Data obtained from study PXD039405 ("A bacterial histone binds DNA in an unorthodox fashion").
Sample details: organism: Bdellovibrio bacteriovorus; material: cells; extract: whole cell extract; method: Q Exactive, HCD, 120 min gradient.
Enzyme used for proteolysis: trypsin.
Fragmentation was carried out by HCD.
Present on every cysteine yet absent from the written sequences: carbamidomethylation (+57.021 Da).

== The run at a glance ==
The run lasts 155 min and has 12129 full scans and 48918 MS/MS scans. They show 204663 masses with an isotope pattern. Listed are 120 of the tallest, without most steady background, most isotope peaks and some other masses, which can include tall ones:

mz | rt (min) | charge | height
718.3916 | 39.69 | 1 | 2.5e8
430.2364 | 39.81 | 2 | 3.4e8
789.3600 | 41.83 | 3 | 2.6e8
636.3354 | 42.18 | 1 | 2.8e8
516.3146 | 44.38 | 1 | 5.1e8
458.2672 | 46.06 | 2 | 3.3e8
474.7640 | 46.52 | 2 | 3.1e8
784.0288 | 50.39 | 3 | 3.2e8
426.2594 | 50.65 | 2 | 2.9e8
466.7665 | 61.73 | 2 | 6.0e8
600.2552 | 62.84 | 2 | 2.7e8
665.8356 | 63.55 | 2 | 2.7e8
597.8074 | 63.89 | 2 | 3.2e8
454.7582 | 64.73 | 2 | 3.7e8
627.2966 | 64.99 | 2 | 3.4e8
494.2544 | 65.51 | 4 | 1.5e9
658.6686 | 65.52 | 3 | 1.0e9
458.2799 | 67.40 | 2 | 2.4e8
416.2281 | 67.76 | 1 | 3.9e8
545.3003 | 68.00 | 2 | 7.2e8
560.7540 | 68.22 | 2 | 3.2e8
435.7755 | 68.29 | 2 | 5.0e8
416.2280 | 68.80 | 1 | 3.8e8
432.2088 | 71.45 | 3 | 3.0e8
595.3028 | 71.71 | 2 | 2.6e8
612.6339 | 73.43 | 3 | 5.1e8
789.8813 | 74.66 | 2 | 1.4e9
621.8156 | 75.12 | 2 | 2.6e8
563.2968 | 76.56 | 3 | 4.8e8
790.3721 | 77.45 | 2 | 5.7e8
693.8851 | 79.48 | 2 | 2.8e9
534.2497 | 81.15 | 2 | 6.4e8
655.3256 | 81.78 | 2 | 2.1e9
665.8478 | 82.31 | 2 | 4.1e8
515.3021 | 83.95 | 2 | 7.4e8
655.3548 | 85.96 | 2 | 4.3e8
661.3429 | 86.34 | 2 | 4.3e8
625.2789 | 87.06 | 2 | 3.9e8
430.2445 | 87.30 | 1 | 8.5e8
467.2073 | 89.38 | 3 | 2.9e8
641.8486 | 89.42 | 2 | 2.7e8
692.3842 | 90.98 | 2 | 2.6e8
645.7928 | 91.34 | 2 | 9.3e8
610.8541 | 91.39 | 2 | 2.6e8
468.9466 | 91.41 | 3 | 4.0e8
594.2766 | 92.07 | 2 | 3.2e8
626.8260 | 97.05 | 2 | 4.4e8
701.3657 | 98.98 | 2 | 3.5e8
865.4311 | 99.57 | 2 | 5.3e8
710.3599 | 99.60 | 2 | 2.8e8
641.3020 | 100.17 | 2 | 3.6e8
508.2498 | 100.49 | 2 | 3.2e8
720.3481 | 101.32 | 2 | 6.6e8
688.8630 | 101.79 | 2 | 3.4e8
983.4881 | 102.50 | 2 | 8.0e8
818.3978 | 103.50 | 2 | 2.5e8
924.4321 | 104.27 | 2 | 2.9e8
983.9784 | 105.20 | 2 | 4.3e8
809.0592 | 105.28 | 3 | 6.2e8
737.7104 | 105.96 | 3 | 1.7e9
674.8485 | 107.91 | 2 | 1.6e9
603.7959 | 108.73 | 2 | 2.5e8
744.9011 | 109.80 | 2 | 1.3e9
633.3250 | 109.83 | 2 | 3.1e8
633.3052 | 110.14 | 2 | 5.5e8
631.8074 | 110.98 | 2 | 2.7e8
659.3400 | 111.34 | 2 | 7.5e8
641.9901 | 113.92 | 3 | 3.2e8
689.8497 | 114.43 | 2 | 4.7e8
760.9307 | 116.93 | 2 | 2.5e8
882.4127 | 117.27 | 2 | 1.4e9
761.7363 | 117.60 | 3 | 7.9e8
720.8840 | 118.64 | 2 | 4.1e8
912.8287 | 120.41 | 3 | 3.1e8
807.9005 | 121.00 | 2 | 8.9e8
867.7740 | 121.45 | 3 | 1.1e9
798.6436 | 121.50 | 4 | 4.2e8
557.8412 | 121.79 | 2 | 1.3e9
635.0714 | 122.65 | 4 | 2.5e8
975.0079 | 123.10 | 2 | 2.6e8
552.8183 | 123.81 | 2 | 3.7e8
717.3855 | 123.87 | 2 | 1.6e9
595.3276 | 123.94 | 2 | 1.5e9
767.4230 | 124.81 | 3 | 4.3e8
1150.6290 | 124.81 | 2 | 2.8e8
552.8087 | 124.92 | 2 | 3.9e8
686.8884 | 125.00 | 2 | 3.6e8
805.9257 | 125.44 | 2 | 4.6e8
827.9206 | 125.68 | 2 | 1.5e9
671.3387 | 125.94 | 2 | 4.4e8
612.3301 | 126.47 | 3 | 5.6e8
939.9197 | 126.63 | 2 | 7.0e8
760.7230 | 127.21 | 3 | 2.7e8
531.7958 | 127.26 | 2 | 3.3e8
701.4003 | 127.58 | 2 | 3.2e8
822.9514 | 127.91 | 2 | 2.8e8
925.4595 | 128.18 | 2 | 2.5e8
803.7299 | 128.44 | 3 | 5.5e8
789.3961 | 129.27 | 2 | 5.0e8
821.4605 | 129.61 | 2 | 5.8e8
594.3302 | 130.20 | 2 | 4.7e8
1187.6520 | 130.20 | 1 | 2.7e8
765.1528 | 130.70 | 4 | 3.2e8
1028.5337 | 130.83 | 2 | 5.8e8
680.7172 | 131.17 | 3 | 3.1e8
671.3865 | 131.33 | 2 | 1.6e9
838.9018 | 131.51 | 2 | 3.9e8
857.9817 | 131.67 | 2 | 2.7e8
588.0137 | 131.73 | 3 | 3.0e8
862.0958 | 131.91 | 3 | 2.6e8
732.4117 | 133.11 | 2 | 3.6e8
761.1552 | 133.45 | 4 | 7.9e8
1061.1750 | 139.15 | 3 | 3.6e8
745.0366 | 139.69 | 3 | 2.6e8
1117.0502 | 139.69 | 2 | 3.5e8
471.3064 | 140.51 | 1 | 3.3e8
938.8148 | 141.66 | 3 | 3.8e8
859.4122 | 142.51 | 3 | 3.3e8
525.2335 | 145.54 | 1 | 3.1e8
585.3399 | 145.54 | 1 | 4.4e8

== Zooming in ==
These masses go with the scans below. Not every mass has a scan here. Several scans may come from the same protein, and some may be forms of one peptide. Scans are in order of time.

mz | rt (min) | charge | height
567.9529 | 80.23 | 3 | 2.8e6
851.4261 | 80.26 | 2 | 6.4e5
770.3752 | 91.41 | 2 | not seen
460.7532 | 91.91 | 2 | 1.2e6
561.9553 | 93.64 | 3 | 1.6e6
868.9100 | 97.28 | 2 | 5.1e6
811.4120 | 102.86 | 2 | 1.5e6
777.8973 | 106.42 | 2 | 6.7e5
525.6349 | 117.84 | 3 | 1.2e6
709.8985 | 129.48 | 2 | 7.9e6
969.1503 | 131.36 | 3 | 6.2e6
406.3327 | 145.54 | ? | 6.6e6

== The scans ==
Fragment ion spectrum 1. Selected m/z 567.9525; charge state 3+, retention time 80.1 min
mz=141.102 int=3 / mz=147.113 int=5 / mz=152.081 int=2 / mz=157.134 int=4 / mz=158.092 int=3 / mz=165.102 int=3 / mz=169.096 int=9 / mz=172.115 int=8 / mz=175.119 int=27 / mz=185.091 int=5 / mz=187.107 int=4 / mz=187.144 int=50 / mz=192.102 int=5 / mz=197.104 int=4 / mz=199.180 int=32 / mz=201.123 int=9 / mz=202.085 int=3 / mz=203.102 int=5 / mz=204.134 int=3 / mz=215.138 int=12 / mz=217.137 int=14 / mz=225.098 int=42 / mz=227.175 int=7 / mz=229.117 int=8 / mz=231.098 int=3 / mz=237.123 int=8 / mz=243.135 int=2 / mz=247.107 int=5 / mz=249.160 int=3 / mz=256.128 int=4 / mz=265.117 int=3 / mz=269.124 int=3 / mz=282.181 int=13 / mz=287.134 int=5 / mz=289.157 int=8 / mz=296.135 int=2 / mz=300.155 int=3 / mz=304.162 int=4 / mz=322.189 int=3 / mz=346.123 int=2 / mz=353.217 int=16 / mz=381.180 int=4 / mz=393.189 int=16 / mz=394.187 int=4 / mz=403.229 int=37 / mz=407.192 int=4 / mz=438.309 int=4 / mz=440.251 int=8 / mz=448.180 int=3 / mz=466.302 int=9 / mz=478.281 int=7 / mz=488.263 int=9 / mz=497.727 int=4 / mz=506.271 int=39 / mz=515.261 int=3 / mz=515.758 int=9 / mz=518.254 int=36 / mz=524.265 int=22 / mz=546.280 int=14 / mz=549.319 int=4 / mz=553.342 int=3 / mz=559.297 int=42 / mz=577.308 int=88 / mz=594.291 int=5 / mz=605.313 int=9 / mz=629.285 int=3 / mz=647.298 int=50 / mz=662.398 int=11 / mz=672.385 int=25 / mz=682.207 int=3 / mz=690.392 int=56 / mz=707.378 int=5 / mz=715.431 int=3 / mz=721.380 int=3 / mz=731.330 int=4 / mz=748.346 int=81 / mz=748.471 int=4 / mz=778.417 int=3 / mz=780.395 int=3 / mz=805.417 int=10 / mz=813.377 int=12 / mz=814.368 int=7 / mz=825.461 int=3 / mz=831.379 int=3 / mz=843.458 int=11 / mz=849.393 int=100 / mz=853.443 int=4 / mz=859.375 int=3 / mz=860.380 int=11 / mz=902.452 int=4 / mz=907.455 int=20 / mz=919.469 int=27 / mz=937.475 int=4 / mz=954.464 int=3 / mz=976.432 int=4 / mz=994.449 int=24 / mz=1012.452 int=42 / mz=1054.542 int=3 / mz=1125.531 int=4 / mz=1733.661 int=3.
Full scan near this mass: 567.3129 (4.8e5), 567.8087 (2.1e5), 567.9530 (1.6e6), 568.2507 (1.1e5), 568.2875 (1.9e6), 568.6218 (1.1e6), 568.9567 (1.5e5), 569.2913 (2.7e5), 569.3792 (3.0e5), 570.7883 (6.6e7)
Peaks accounted for: 175.119 (y1) | 304.162 (y2) | 403.229 (y3) | 518.254 (y4) | 647.298 (y5) | 748.346 (y6) | 849.393 (y7) | 1012.452 (y8) | 1125.531 (y9) | 225.098 (b2) | 393.189 (b4) | 506.271 (b5) | 577.308 (b6) | 289.157 (b6(2+)) | 690.392 (b7) | 158.092 (y1-NH3) | 287.134 (y2-NH3) | 629.285 (y5-H2O) | 831.379 (y7-H2O) | 994.449 (y8-H2O) | 497.727 (y8-H2O(2+)) | 488.263 (b5-H2O) | 559.297 (b6-H2O) | 672.385 (b7-H2O) | 197.104 (a2) | 662.398 (a7) | 141.102 (internal PA-CO) | 169.096 (internal PA) | 185.091 (internal SP) | 201.123 (internal VE-CO) | 203.102 (internal TT) | 229.117 (internal VE) | 231.098 (internal TE) | 237.123 (internal YT-CO) | 247.107 (internal YT-H2O) | 256.128 (internal SPA) | 265.117 (internal YT) | 282.181 (internal PAL) | 346.123 (internal TED) | 353.217 (internal PALA) | 466.302 (internal PALAL)
Peptide call: HSPALALYTTEDVER
Confidence in the match: confident, 99%
Close rivals: none
Protein: Predicted exonuclease of the beta-lactamase family (Bd2036, Q6MLH4)

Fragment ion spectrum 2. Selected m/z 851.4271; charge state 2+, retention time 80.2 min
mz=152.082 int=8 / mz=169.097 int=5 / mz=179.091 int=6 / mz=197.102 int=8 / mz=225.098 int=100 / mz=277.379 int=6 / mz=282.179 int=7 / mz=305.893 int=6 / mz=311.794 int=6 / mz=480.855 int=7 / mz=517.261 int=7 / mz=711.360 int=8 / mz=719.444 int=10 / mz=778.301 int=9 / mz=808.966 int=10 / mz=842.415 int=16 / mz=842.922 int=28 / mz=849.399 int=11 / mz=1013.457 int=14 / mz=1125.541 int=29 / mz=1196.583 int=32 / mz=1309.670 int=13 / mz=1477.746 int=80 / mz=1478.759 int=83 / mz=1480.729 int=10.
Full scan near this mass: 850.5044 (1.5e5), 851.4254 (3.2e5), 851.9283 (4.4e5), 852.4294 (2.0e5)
Same neutral mass as scan 1, at another charge and at about the same time. Recurring here: that scan's b2, y7 and y9.
Peaks accounted for: 849.399 (y7) | 1125.541 (y9) | 1196.583 (y10) | 1309.670 (y11) | 1477.746 (y13) | 225.098 (b2) | 197.102 (a2) | 842.415 (prec-H2O(2+)) | 842.922 (prec-NH3(2+)) | 169.097 (internal PA) | 282.179 (internal PAL) | 1478.759 (y13 iso1)
Peptide call: HSPALALYTTEDVER
Confidence in the match: probable, 90%
Close rivals: none
Protein: Predicted exonuclease of the beta-lactamase family (Bd2036, Q6MLH4)

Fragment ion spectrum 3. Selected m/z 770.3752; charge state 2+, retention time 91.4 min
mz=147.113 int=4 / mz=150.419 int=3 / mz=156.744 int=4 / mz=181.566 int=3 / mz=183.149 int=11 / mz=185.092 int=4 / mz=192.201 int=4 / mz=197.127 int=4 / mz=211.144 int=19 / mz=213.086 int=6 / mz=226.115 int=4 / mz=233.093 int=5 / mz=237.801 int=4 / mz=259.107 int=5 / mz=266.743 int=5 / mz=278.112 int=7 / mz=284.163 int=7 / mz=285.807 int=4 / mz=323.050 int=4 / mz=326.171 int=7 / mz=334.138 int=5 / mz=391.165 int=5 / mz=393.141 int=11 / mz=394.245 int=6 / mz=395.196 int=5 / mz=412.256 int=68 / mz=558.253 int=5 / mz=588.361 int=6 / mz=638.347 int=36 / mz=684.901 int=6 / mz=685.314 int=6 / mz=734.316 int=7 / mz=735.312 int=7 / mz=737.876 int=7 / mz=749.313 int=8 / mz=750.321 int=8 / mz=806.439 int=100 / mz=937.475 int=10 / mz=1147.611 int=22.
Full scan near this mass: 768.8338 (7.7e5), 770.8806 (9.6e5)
Peaks accounted for: 147.113 (y1) | 412.256 (y4) | 638.347 (y6) | 806.439 (y8) | 937.475 (y9) | 1147.611 (y11) | 278.112 (b2) | 393.141 (b3) | 734.316 (b6) | 394.245 (y4-H2O) | 183.149 (internal PL-CO) | 185.092 (internal DP-CO) | 211.144 (internal PL) | 213.086 (internal DP) | 326.171 (internal DPL)
Peptide call: YNDPLMPAPEPPAK
Confidence in the match: probable, 90%
Close rivals: none
Protein: Predicted exonuclease of the beta-lactamase family (Bd2036, Q6MLH4)

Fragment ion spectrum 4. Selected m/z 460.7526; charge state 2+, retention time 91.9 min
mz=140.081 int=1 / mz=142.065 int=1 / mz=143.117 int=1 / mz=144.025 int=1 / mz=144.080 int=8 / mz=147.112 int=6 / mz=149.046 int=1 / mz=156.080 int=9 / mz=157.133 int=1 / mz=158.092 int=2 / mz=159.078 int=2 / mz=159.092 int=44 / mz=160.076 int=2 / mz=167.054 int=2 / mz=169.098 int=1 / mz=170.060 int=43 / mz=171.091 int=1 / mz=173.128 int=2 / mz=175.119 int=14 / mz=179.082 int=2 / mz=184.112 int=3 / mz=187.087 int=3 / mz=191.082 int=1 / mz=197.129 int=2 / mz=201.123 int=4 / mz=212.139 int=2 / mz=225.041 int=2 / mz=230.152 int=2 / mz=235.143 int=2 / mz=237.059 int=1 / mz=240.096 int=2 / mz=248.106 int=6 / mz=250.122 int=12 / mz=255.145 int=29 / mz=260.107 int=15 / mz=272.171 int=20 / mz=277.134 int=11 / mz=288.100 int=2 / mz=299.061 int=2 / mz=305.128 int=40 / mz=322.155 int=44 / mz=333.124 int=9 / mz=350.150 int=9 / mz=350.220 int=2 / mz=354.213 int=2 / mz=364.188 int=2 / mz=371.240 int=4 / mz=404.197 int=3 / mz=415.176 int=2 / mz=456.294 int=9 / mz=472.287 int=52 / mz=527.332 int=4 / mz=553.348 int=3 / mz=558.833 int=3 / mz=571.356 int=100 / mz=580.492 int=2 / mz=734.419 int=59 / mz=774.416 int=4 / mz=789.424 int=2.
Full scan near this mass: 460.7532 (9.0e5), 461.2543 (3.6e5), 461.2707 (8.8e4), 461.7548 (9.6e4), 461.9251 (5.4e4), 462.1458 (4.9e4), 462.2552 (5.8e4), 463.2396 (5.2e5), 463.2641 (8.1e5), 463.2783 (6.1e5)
Peaks accounted for: 175.119 (y1) | 272.171 (y2) | 371.240 (y3) | 472.287 (y4) | 571.356 (y5) | 734.419 (y6) | 350.150 (b2) | 158.092 (y1-NH3) | 255.145 (y2-NH3) | 354.213 (y3-NH3) | 553.348 (y5-H2O) | 322.155 (a2) | 173.128 (internal VT-CO) | 197.129 (internal VP) | 201.123 (internal VT) | 364.188 (internal YVT) | 159.092 (imm W)
Peptide call: WYVTVPR
Confidence in the match: confident, 99%
Close rivals: none
Protein: Predicted exonuclease of the beta-lactamase family (Bd2036, Q6MLH4)

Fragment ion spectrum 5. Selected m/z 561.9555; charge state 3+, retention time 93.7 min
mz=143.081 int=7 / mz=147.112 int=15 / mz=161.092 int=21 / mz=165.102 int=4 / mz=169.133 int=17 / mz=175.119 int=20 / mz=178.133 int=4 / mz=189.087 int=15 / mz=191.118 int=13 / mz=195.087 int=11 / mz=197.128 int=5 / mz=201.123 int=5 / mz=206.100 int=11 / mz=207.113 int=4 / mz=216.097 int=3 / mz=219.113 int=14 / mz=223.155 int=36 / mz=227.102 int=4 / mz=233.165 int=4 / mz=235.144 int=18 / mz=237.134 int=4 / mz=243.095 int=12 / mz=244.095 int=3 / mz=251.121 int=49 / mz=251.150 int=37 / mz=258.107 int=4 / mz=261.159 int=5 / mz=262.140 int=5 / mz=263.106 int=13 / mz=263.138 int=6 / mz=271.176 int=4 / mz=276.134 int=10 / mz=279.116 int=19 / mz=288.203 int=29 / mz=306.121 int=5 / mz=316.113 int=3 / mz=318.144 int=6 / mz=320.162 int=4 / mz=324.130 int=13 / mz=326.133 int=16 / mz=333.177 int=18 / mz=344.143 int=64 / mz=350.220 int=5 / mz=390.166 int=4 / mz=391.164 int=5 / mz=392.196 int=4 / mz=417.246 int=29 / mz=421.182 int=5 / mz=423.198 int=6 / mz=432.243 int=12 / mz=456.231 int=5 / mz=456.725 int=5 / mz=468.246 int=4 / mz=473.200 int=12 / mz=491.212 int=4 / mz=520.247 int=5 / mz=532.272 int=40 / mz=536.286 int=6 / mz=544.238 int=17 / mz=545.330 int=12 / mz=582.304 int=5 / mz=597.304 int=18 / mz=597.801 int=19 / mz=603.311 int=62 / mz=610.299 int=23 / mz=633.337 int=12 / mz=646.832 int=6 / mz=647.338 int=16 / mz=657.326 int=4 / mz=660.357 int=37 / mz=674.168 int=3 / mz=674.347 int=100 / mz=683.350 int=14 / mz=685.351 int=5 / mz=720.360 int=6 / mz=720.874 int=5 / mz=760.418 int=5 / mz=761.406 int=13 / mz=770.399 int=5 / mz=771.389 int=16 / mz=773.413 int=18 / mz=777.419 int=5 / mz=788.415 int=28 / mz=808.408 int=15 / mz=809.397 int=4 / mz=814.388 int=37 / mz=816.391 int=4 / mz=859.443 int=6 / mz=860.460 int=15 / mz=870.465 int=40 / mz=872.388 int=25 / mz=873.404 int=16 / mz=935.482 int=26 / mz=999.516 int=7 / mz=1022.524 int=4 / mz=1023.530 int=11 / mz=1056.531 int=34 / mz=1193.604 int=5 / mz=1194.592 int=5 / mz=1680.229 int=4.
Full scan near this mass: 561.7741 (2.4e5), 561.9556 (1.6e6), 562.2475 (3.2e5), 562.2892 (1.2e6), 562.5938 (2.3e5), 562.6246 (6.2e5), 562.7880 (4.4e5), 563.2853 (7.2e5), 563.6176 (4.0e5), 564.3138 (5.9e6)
Peaks accounted for: 175.119 (y1) | 288.203 (y2) | 417.246 (y3) | 532.272 (y4) | 603.311 (y5) | 674.347 (y6) | 773.413 (y7) | 870.465 (y8) | 999.516 (y9) | 1056.531 (y10) | 1193.604 (y11) | 597.304 (y11(2+)) | 646.832 (y12(2+)) | 279.116 (b2) | 392.196 (b3) | 685.351 (b6) | 814.388 (b7) | 456.231 (b8(2+)) | 271.176 (y2-NH3) | 657.326 (y6-NH3) | 251.121 (a2) | 258.107 (internal AAD) | 306.121 (internal HGE-H2O) | 316.113 (internal ADE) | 324.130 (internal HGE) | 350.220 (internal LVH) | 421.182 (internal HGEP) | 423.198 (internal VHGE) | 597.801 (y11(2+) iso1)
Peptide call: MFLVHGEPVAADELR
Confidence in the match: confident, 99%
Close rivals: none
Protein: Predicted exonuclease of the beta-lactamase family (Bd2036, Q6MLH4)

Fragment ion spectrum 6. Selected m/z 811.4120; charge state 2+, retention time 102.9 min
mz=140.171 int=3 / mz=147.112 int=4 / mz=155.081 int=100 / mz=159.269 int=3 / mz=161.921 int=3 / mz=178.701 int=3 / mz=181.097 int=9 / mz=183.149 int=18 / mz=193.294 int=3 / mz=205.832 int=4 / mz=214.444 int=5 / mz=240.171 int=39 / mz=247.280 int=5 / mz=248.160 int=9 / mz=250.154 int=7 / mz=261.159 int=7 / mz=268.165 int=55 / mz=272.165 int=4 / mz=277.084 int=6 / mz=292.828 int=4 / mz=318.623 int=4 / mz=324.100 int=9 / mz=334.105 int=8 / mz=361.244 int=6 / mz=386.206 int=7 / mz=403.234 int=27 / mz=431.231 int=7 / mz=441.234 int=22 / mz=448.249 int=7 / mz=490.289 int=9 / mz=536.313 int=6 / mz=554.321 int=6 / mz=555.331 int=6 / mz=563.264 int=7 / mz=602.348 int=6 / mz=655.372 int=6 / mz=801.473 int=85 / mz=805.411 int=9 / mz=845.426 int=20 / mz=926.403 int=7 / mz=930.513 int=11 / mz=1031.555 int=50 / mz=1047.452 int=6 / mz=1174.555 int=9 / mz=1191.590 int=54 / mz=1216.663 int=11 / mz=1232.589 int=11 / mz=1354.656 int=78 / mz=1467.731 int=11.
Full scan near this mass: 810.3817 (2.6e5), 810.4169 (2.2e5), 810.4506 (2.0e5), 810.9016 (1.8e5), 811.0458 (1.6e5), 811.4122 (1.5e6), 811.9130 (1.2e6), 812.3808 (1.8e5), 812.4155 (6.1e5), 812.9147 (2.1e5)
Peaks accounted for: 147.112 (y1) | 248.160 (y2) | 361.244 (y3) | 490.289 (y4) | 801.473 (y7) | 930.513 (y8) | 1031.555 (y9) | 1191.590 (y10) | 1354.656 (y11) | 1467.731 (y12) | 155.081 (b2) | 268.165 (b3) | 431.231 (b4) | 1174.555 (y10-NH3) | 250.154 (b3-H2O) | 240.171 (a3) | 403.234 (a4) | 324.100 (internal YC) | 441.234 (internal EPTL) | 554.321 (internal PTLEL)
Peptide call: GPIYCTEPTLELTK
Confidence in the match: confident, 99%
Close rivals: none
Protein: Predicted exonuclease of the beta-lactamase family (Bd2036, Q6MLH4)

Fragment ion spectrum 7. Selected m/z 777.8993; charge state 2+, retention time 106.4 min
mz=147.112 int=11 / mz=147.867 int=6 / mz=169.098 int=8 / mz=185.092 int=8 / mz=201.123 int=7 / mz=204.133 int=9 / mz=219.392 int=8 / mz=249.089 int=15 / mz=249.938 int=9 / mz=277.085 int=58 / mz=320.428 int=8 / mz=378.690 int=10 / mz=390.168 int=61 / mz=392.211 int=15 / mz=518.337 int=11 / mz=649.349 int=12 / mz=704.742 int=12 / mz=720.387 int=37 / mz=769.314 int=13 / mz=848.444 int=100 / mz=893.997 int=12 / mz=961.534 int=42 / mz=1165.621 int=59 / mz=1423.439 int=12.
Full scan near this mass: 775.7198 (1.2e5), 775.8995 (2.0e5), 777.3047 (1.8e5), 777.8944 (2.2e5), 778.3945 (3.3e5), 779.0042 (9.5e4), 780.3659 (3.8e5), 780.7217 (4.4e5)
Peaks accounted for: 147.112 (y1) | 392.211 (y4) | 649.349 (y7) | 720.387 (y8) | 848.444 (y10) | 961.534 (y11) | 1165.621 (y13) | 277.085 (b2) | 390.168 (b3) | 249.089 (a2) | 201.123 (internal TV)
Peptide call: M[Oxidation]EIGFLGAAGTVTGSK
Confidence in the match: confident, 99%
Close rivals: none
Protein: Predicted exonuclease of the beta-lactamase family (Bd2036, Q6MLH4)

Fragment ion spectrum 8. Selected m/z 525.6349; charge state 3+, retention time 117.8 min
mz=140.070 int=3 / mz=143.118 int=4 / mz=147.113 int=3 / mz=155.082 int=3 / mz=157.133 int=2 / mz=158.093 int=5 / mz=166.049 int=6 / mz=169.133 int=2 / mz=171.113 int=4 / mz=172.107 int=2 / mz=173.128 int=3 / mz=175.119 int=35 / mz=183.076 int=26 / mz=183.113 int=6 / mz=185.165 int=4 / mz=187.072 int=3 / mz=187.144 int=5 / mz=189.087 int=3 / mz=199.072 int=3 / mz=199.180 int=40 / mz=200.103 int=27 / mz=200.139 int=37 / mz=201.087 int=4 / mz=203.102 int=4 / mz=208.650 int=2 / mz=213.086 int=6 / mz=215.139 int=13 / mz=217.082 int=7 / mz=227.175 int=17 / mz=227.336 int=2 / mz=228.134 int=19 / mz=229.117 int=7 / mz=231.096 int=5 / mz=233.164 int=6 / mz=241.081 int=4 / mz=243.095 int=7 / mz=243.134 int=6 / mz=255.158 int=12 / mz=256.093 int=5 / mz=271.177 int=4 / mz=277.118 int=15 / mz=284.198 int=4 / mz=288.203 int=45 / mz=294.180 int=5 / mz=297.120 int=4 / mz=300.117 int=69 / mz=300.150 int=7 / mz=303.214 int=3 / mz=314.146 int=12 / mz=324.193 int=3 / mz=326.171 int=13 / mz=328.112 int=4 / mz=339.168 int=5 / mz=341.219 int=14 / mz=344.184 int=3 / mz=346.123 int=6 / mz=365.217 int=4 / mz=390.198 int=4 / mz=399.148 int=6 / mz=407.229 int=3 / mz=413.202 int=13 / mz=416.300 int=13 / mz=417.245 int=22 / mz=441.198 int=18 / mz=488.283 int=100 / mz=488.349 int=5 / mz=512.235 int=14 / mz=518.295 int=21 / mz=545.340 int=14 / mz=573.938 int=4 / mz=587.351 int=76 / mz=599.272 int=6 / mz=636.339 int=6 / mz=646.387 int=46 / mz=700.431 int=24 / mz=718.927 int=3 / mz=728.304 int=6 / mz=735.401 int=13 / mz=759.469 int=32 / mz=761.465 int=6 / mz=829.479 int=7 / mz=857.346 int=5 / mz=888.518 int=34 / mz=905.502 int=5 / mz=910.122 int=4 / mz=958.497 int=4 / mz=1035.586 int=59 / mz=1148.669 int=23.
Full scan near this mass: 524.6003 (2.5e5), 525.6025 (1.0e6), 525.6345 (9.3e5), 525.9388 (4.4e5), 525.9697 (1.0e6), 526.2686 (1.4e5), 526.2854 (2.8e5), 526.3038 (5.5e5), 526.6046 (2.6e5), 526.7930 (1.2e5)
Peaks accounted for: 175.119 (y1) | 303.214 (y2) | 416.300 (y3) | 208.650 (y3(2+)) | 545.340 (y4) | 646.387 (y5) | 759.469 (y6) | 888.518 (y7) | 1035.586 (y8) | 518.295 (y8(2+)) | 1148.669 (y9) | 200.103 (b2) | 314.146 (b3) | 158.093 (y1-NH3) | 200.139 (y3-NH3(2+)) | 183.076 (b2-NH3) | 297.120 (b3-NH3) | 172.107 (a2) | 341.219 (internal NLL)
Peptide call: AQNLLFEITELKR
Confidence in the match: confident, 99%
Close rivals: none
Protein: Predicted exonuclease of the beta-lactamase family (Bd2036, Q6MLH4)
Probable second peptide in the scan: ETIDASEELVAEIR, charge 3, m/z 525.60; its peaks: 231.096 (b2) | 288.203 (y2) | 344.184 (b3) | 417.245 (y3) | 488.283 (y4) | 587.351 (y5) | 700.431 (y6) | 829.479 (y7)

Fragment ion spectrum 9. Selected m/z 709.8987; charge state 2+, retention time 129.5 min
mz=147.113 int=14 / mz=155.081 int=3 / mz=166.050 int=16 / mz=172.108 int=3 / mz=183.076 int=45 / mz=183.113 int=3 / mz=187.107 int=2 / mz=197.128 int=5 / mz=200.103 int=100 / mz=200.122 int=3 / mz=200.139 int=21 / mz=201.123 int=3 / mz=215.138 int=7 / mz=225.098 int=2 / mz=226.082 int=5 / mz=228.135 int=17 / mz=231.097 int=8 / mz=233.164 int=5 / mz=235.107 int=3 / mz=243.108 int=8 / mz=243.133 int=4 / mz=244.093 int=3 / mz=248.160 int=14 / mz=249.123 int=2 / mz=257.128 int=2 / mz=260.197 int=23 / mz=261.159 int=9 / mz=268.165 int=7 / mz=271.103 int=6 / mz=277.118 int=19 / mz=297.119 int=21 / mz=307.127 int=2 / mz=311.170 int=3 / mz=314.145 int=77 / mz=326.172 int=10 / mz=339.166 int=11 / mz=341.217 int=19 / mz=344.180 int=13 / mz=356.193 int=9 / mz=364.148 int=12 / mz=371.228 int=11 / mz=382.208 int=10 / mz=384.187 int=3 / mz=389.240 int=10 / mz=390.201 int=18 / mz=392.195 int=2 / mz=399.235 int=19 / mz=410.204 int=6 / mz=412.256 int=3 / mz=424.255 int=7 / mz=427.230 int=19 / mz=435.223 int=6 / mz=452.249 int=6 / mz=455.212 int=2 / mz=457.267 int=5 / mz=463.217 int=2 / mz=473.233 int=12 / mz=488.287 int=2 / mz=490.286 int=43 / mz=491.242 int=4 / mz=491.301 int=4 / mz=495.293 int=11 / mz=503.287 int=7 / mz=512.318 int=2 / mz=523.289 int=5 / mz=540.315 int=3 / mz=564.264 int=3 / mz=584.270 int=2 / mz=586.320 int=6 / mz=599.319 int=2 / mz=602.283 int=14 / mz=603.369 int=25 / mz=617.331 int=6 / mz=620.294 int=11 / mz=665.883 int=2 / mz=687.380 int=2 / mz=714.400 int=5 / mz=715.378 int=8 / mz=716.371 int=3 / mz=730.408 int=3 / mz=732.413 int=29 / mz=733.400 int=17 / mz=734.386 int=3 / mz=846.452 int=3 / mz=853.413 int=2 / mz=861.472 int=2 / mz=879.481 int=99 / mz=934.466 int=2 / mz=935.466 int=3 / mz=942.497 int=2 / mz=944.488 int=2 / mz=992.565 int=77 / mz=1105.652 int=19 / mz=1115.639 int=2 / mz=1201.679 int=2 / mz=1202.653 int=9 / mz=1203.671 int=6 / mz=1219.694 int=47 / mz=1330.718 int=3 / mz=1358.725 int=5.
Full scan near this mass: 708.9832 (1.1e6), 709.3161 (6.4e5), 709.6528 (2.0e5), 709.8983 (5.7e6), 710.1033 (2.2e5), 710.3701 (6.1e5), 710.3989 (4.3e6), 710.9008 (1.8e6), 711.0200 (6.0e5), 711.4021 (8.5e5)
Relative to scan 8, this peptide measures about 156.10 Da lighter. The peaks in common include scan 8's b2 and b3. Shifted by that mass: that scan's y2 to 147.113 (y1 here), y3 to 260.197 (y2 here), y4 to 389.240 (y3 here), y5 to 490.286 (y4 here), y6 to 603.369 (y5 here).
Peaks accounted for: 147.113 (y1) | 260.197 (y2) | 389.240 (y3) | 490.286 (y4) | 603.369 (y5) | 732.413 (y6) | 879.481 (y7) | 992.565 (y8) | 1105.652 (y9) | 1219.694 (y10) | 200.103 (b2) | 314.145 (b3) | 427.230 (b4) | 540.315 (b5) | 687.380 (b6) | 371.228 (y3-H2O) | 714.400 (y6-H2O) | 861.472 (y7-H2O) | 1201.679 (y10-H2O) | 1330.718 (y11-NH3) | 183.076 (b2-NH3) | 297.119 (b3-NH3) | 410.204 (b4-NH3) | 523.289 (b5-NH3) | 172.108 (a2) | 399.235 (a4) | 512.318 (a5) | 197.128 (internal IT-H2O) | 200.139 (internal NL-CO) | 215.138 (internal IT) | 228.135 (internal NL) | 231.097 (internal TE) | 233.164 (internal LF-CO) | 243.108 (internal QN) | 243.133 (internal EI) | 249.123 (internal FE-CO) | 261.159 (internal LF) | 277.118 (internal FE) | 326.172 (internal EIT-H2O) | 341.217 (internal NLL) | 344.180 (internal EIT) | 356.193 (internal QNL) | 390.201 (internal LFE) | 457.267 (internal ITEL) | 488.287 (internal NLLF) | 503.287 (internal LLFE)
Peptide call: AQNLLFEITELK
Confidence in the match: confident, 99%
Close rivals: none
Protein: Predicted exonuclease of the beta-lactamase family (Bd2036, Q6MLH4)

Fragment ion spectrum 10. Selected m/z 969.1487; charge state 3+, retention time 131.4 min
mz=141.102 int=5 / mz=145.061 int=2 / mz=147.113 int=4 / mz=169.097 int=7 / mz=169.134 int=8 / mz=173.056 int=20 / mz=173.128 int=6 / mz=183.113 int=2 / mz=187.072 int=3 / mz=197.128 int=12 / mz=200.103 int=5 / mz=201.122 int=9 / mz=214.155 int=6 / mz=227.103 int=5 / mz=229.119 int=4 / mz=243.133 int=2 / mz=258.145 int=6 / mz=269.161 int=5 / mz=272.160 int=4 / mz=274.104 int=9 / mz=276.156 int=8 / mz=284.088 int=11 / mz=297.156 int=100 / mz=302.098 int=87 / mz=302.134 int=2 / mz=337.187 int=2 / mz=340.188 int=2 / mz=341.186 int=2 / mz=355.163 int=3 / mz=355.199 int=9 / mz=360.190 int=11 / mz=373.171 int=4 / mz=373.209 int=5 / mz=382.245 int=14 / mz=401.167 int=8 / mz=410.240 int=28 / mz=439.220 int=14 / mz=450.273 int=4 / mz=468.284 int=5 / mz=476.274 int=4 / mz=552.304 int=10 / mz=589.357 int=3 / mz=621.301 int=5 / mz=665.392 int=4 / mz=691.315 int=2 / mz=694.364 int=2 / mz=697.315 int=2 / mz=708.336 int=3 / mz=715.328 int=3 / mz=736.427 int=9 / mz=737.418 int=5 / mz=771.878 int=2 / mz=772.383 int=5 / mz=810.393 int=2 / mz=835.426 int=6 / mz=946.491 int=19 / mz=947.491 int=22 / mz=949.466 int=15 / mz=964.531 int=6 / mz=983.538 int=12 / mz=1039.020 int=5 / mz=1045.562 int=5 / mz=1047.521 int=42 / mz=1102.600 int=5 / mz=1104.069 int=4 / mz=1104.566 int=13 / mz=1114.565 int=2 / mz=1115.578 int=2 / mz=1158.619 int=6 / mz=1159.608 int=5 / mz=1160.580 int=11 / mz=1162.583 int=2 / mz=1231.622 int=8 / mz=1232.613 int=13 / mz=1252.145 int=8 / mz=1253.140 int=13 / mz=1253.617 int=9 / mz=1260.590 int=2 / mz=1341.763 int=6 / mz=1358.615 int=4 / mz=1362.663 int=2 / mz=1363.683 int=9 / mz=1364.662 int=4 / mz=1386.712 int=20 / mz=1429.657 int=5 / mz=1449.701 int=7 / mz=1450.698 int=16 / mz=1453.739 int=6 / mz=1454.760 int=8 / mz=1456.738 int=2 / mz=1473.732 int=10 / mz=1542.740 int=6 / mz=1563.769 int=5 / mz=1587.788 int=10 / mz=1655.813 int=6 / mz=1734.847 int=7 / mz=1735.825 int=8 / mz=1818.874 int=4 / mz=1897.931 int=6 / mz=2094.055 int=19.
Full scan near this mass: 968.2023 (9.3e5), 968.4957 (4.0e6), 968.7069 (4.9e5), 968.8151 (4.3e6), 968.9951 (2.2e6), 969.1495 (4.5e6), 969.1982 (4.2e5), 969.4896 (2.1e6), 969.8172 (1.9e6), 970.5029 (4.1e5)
Peaks accounted for: 147.113 (y1) | 276.156 (y2) | 439.220 (y3) | 552.304 (y4) | 665.392 (y5) | 736.427 (y6) | 964.531 (y8) | 1158.619 (y10) | 1386.712 (y12) | 1473.732 (y13) | 1587.788 (y14) | 1734.847 (y15) | 1897.931 (y16) | 949.466 (y16(2+)) | 2094.055 (y18) | 1047.521 (y18(2+)) | 1104.069 (y19(2+)) | 1252.145 (y22(2+)) | 173.056 (b2) | 302.098 (b3) | 401.167 (b4) | 697.315 (b7) | 810.393 (b8) | 258.145 (y2-H2O) | 1456.738 (y13-NH3) | 1039.020 (y18-NH3(2+)) | 284.088 (b3-H2O) | 145.061 (a2) | 274.104 (a3) | 373.171 (a4) | 141.102 (internal PA-CO) | 169.097 (internal PA) | 169.134 (internal VP-CO) | 187.072 (internal GE) | 197.128 (internal VP) | 200.103 (internal AQ) | 201.122 (internal EV-CO) | 229.119 (internal EV) | 297.156 (internal PAQ) | 360.190 (internal PVY) | 410.240 (internal PAQI) | 621.301 (internal PVYFN) | 708.336 (internal PVYFNS) | 1104.566 (y19(2+) iso1)
Peptide call: DGEVPAQIPVYFNSPMGHEVALLYEK isolated at M+2
Confidence in the match: confident, 99%
Close rivals: none
Protein: Predicted exonuclease of the beta-lactamase family (Bd2036, Q6MLH4)

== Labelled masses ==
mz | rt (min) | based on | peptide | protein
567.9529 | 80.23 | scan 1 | HSPALALYTTEDVER | Predicted exonuclease of the beta-lactamase family (Q6MLH4)
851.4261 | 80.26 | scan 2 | HSPALALYTTEDVER | Predicted exonuclease of the beta-lactamase family (Q6MLH4)
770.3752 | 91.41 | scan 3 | YNDPLMPAPEPPAK | Predicted exonuclease of the beta-lactamase family (Q6MLH4)
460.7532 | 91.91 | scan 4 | WYVTVPR | Predicted exonuclease of the beta-lactamase family (Q6MLH4)
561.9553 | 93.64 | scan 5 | MFLVHGEPVAADELR | Predicted exonuclease of the beta-lactamase family (Q6MLH4)
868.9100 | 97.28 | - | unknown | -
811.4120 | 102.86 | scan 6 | GPIYCTEPTLELTK | Predicted exonuclease of the beta-lactamase family (Q6MLH4)
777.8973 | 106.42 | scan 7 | M[Oxidation]EIGFLGAAGTVTGSK | Predicted exonuclease of the beta-lactamase family (Q6MLH4)
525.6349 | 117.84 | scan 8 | AQNLLFEITELKR | Predicted exonuclease of the beta-lactamase family (Q6MLH4)
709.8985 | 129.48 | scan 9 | AQNLLFEITELK | Predicted exonuclease of the beta-lactamase family (Q6MLH4)
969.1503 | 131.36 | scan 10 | DGEVPAQIPVYFNSPMGHEVALLYEK isolated at M+2 | Predicted exonuclease of the beta-lactamase family (Q6MLH4)
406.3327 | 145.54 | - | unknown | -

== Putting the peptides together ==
- Scans 1, 2, 3, 4, 5, 6, 7, 8, 9 and 10: 9 peptides of Predicted exonuclease of the beta-lactamase family (Bd2036, Q6MLH4). These scans cover residues 1-16, 80-93, 118-132, 185-198, 246-284, 416-430 and 439-445 of its 452 residues.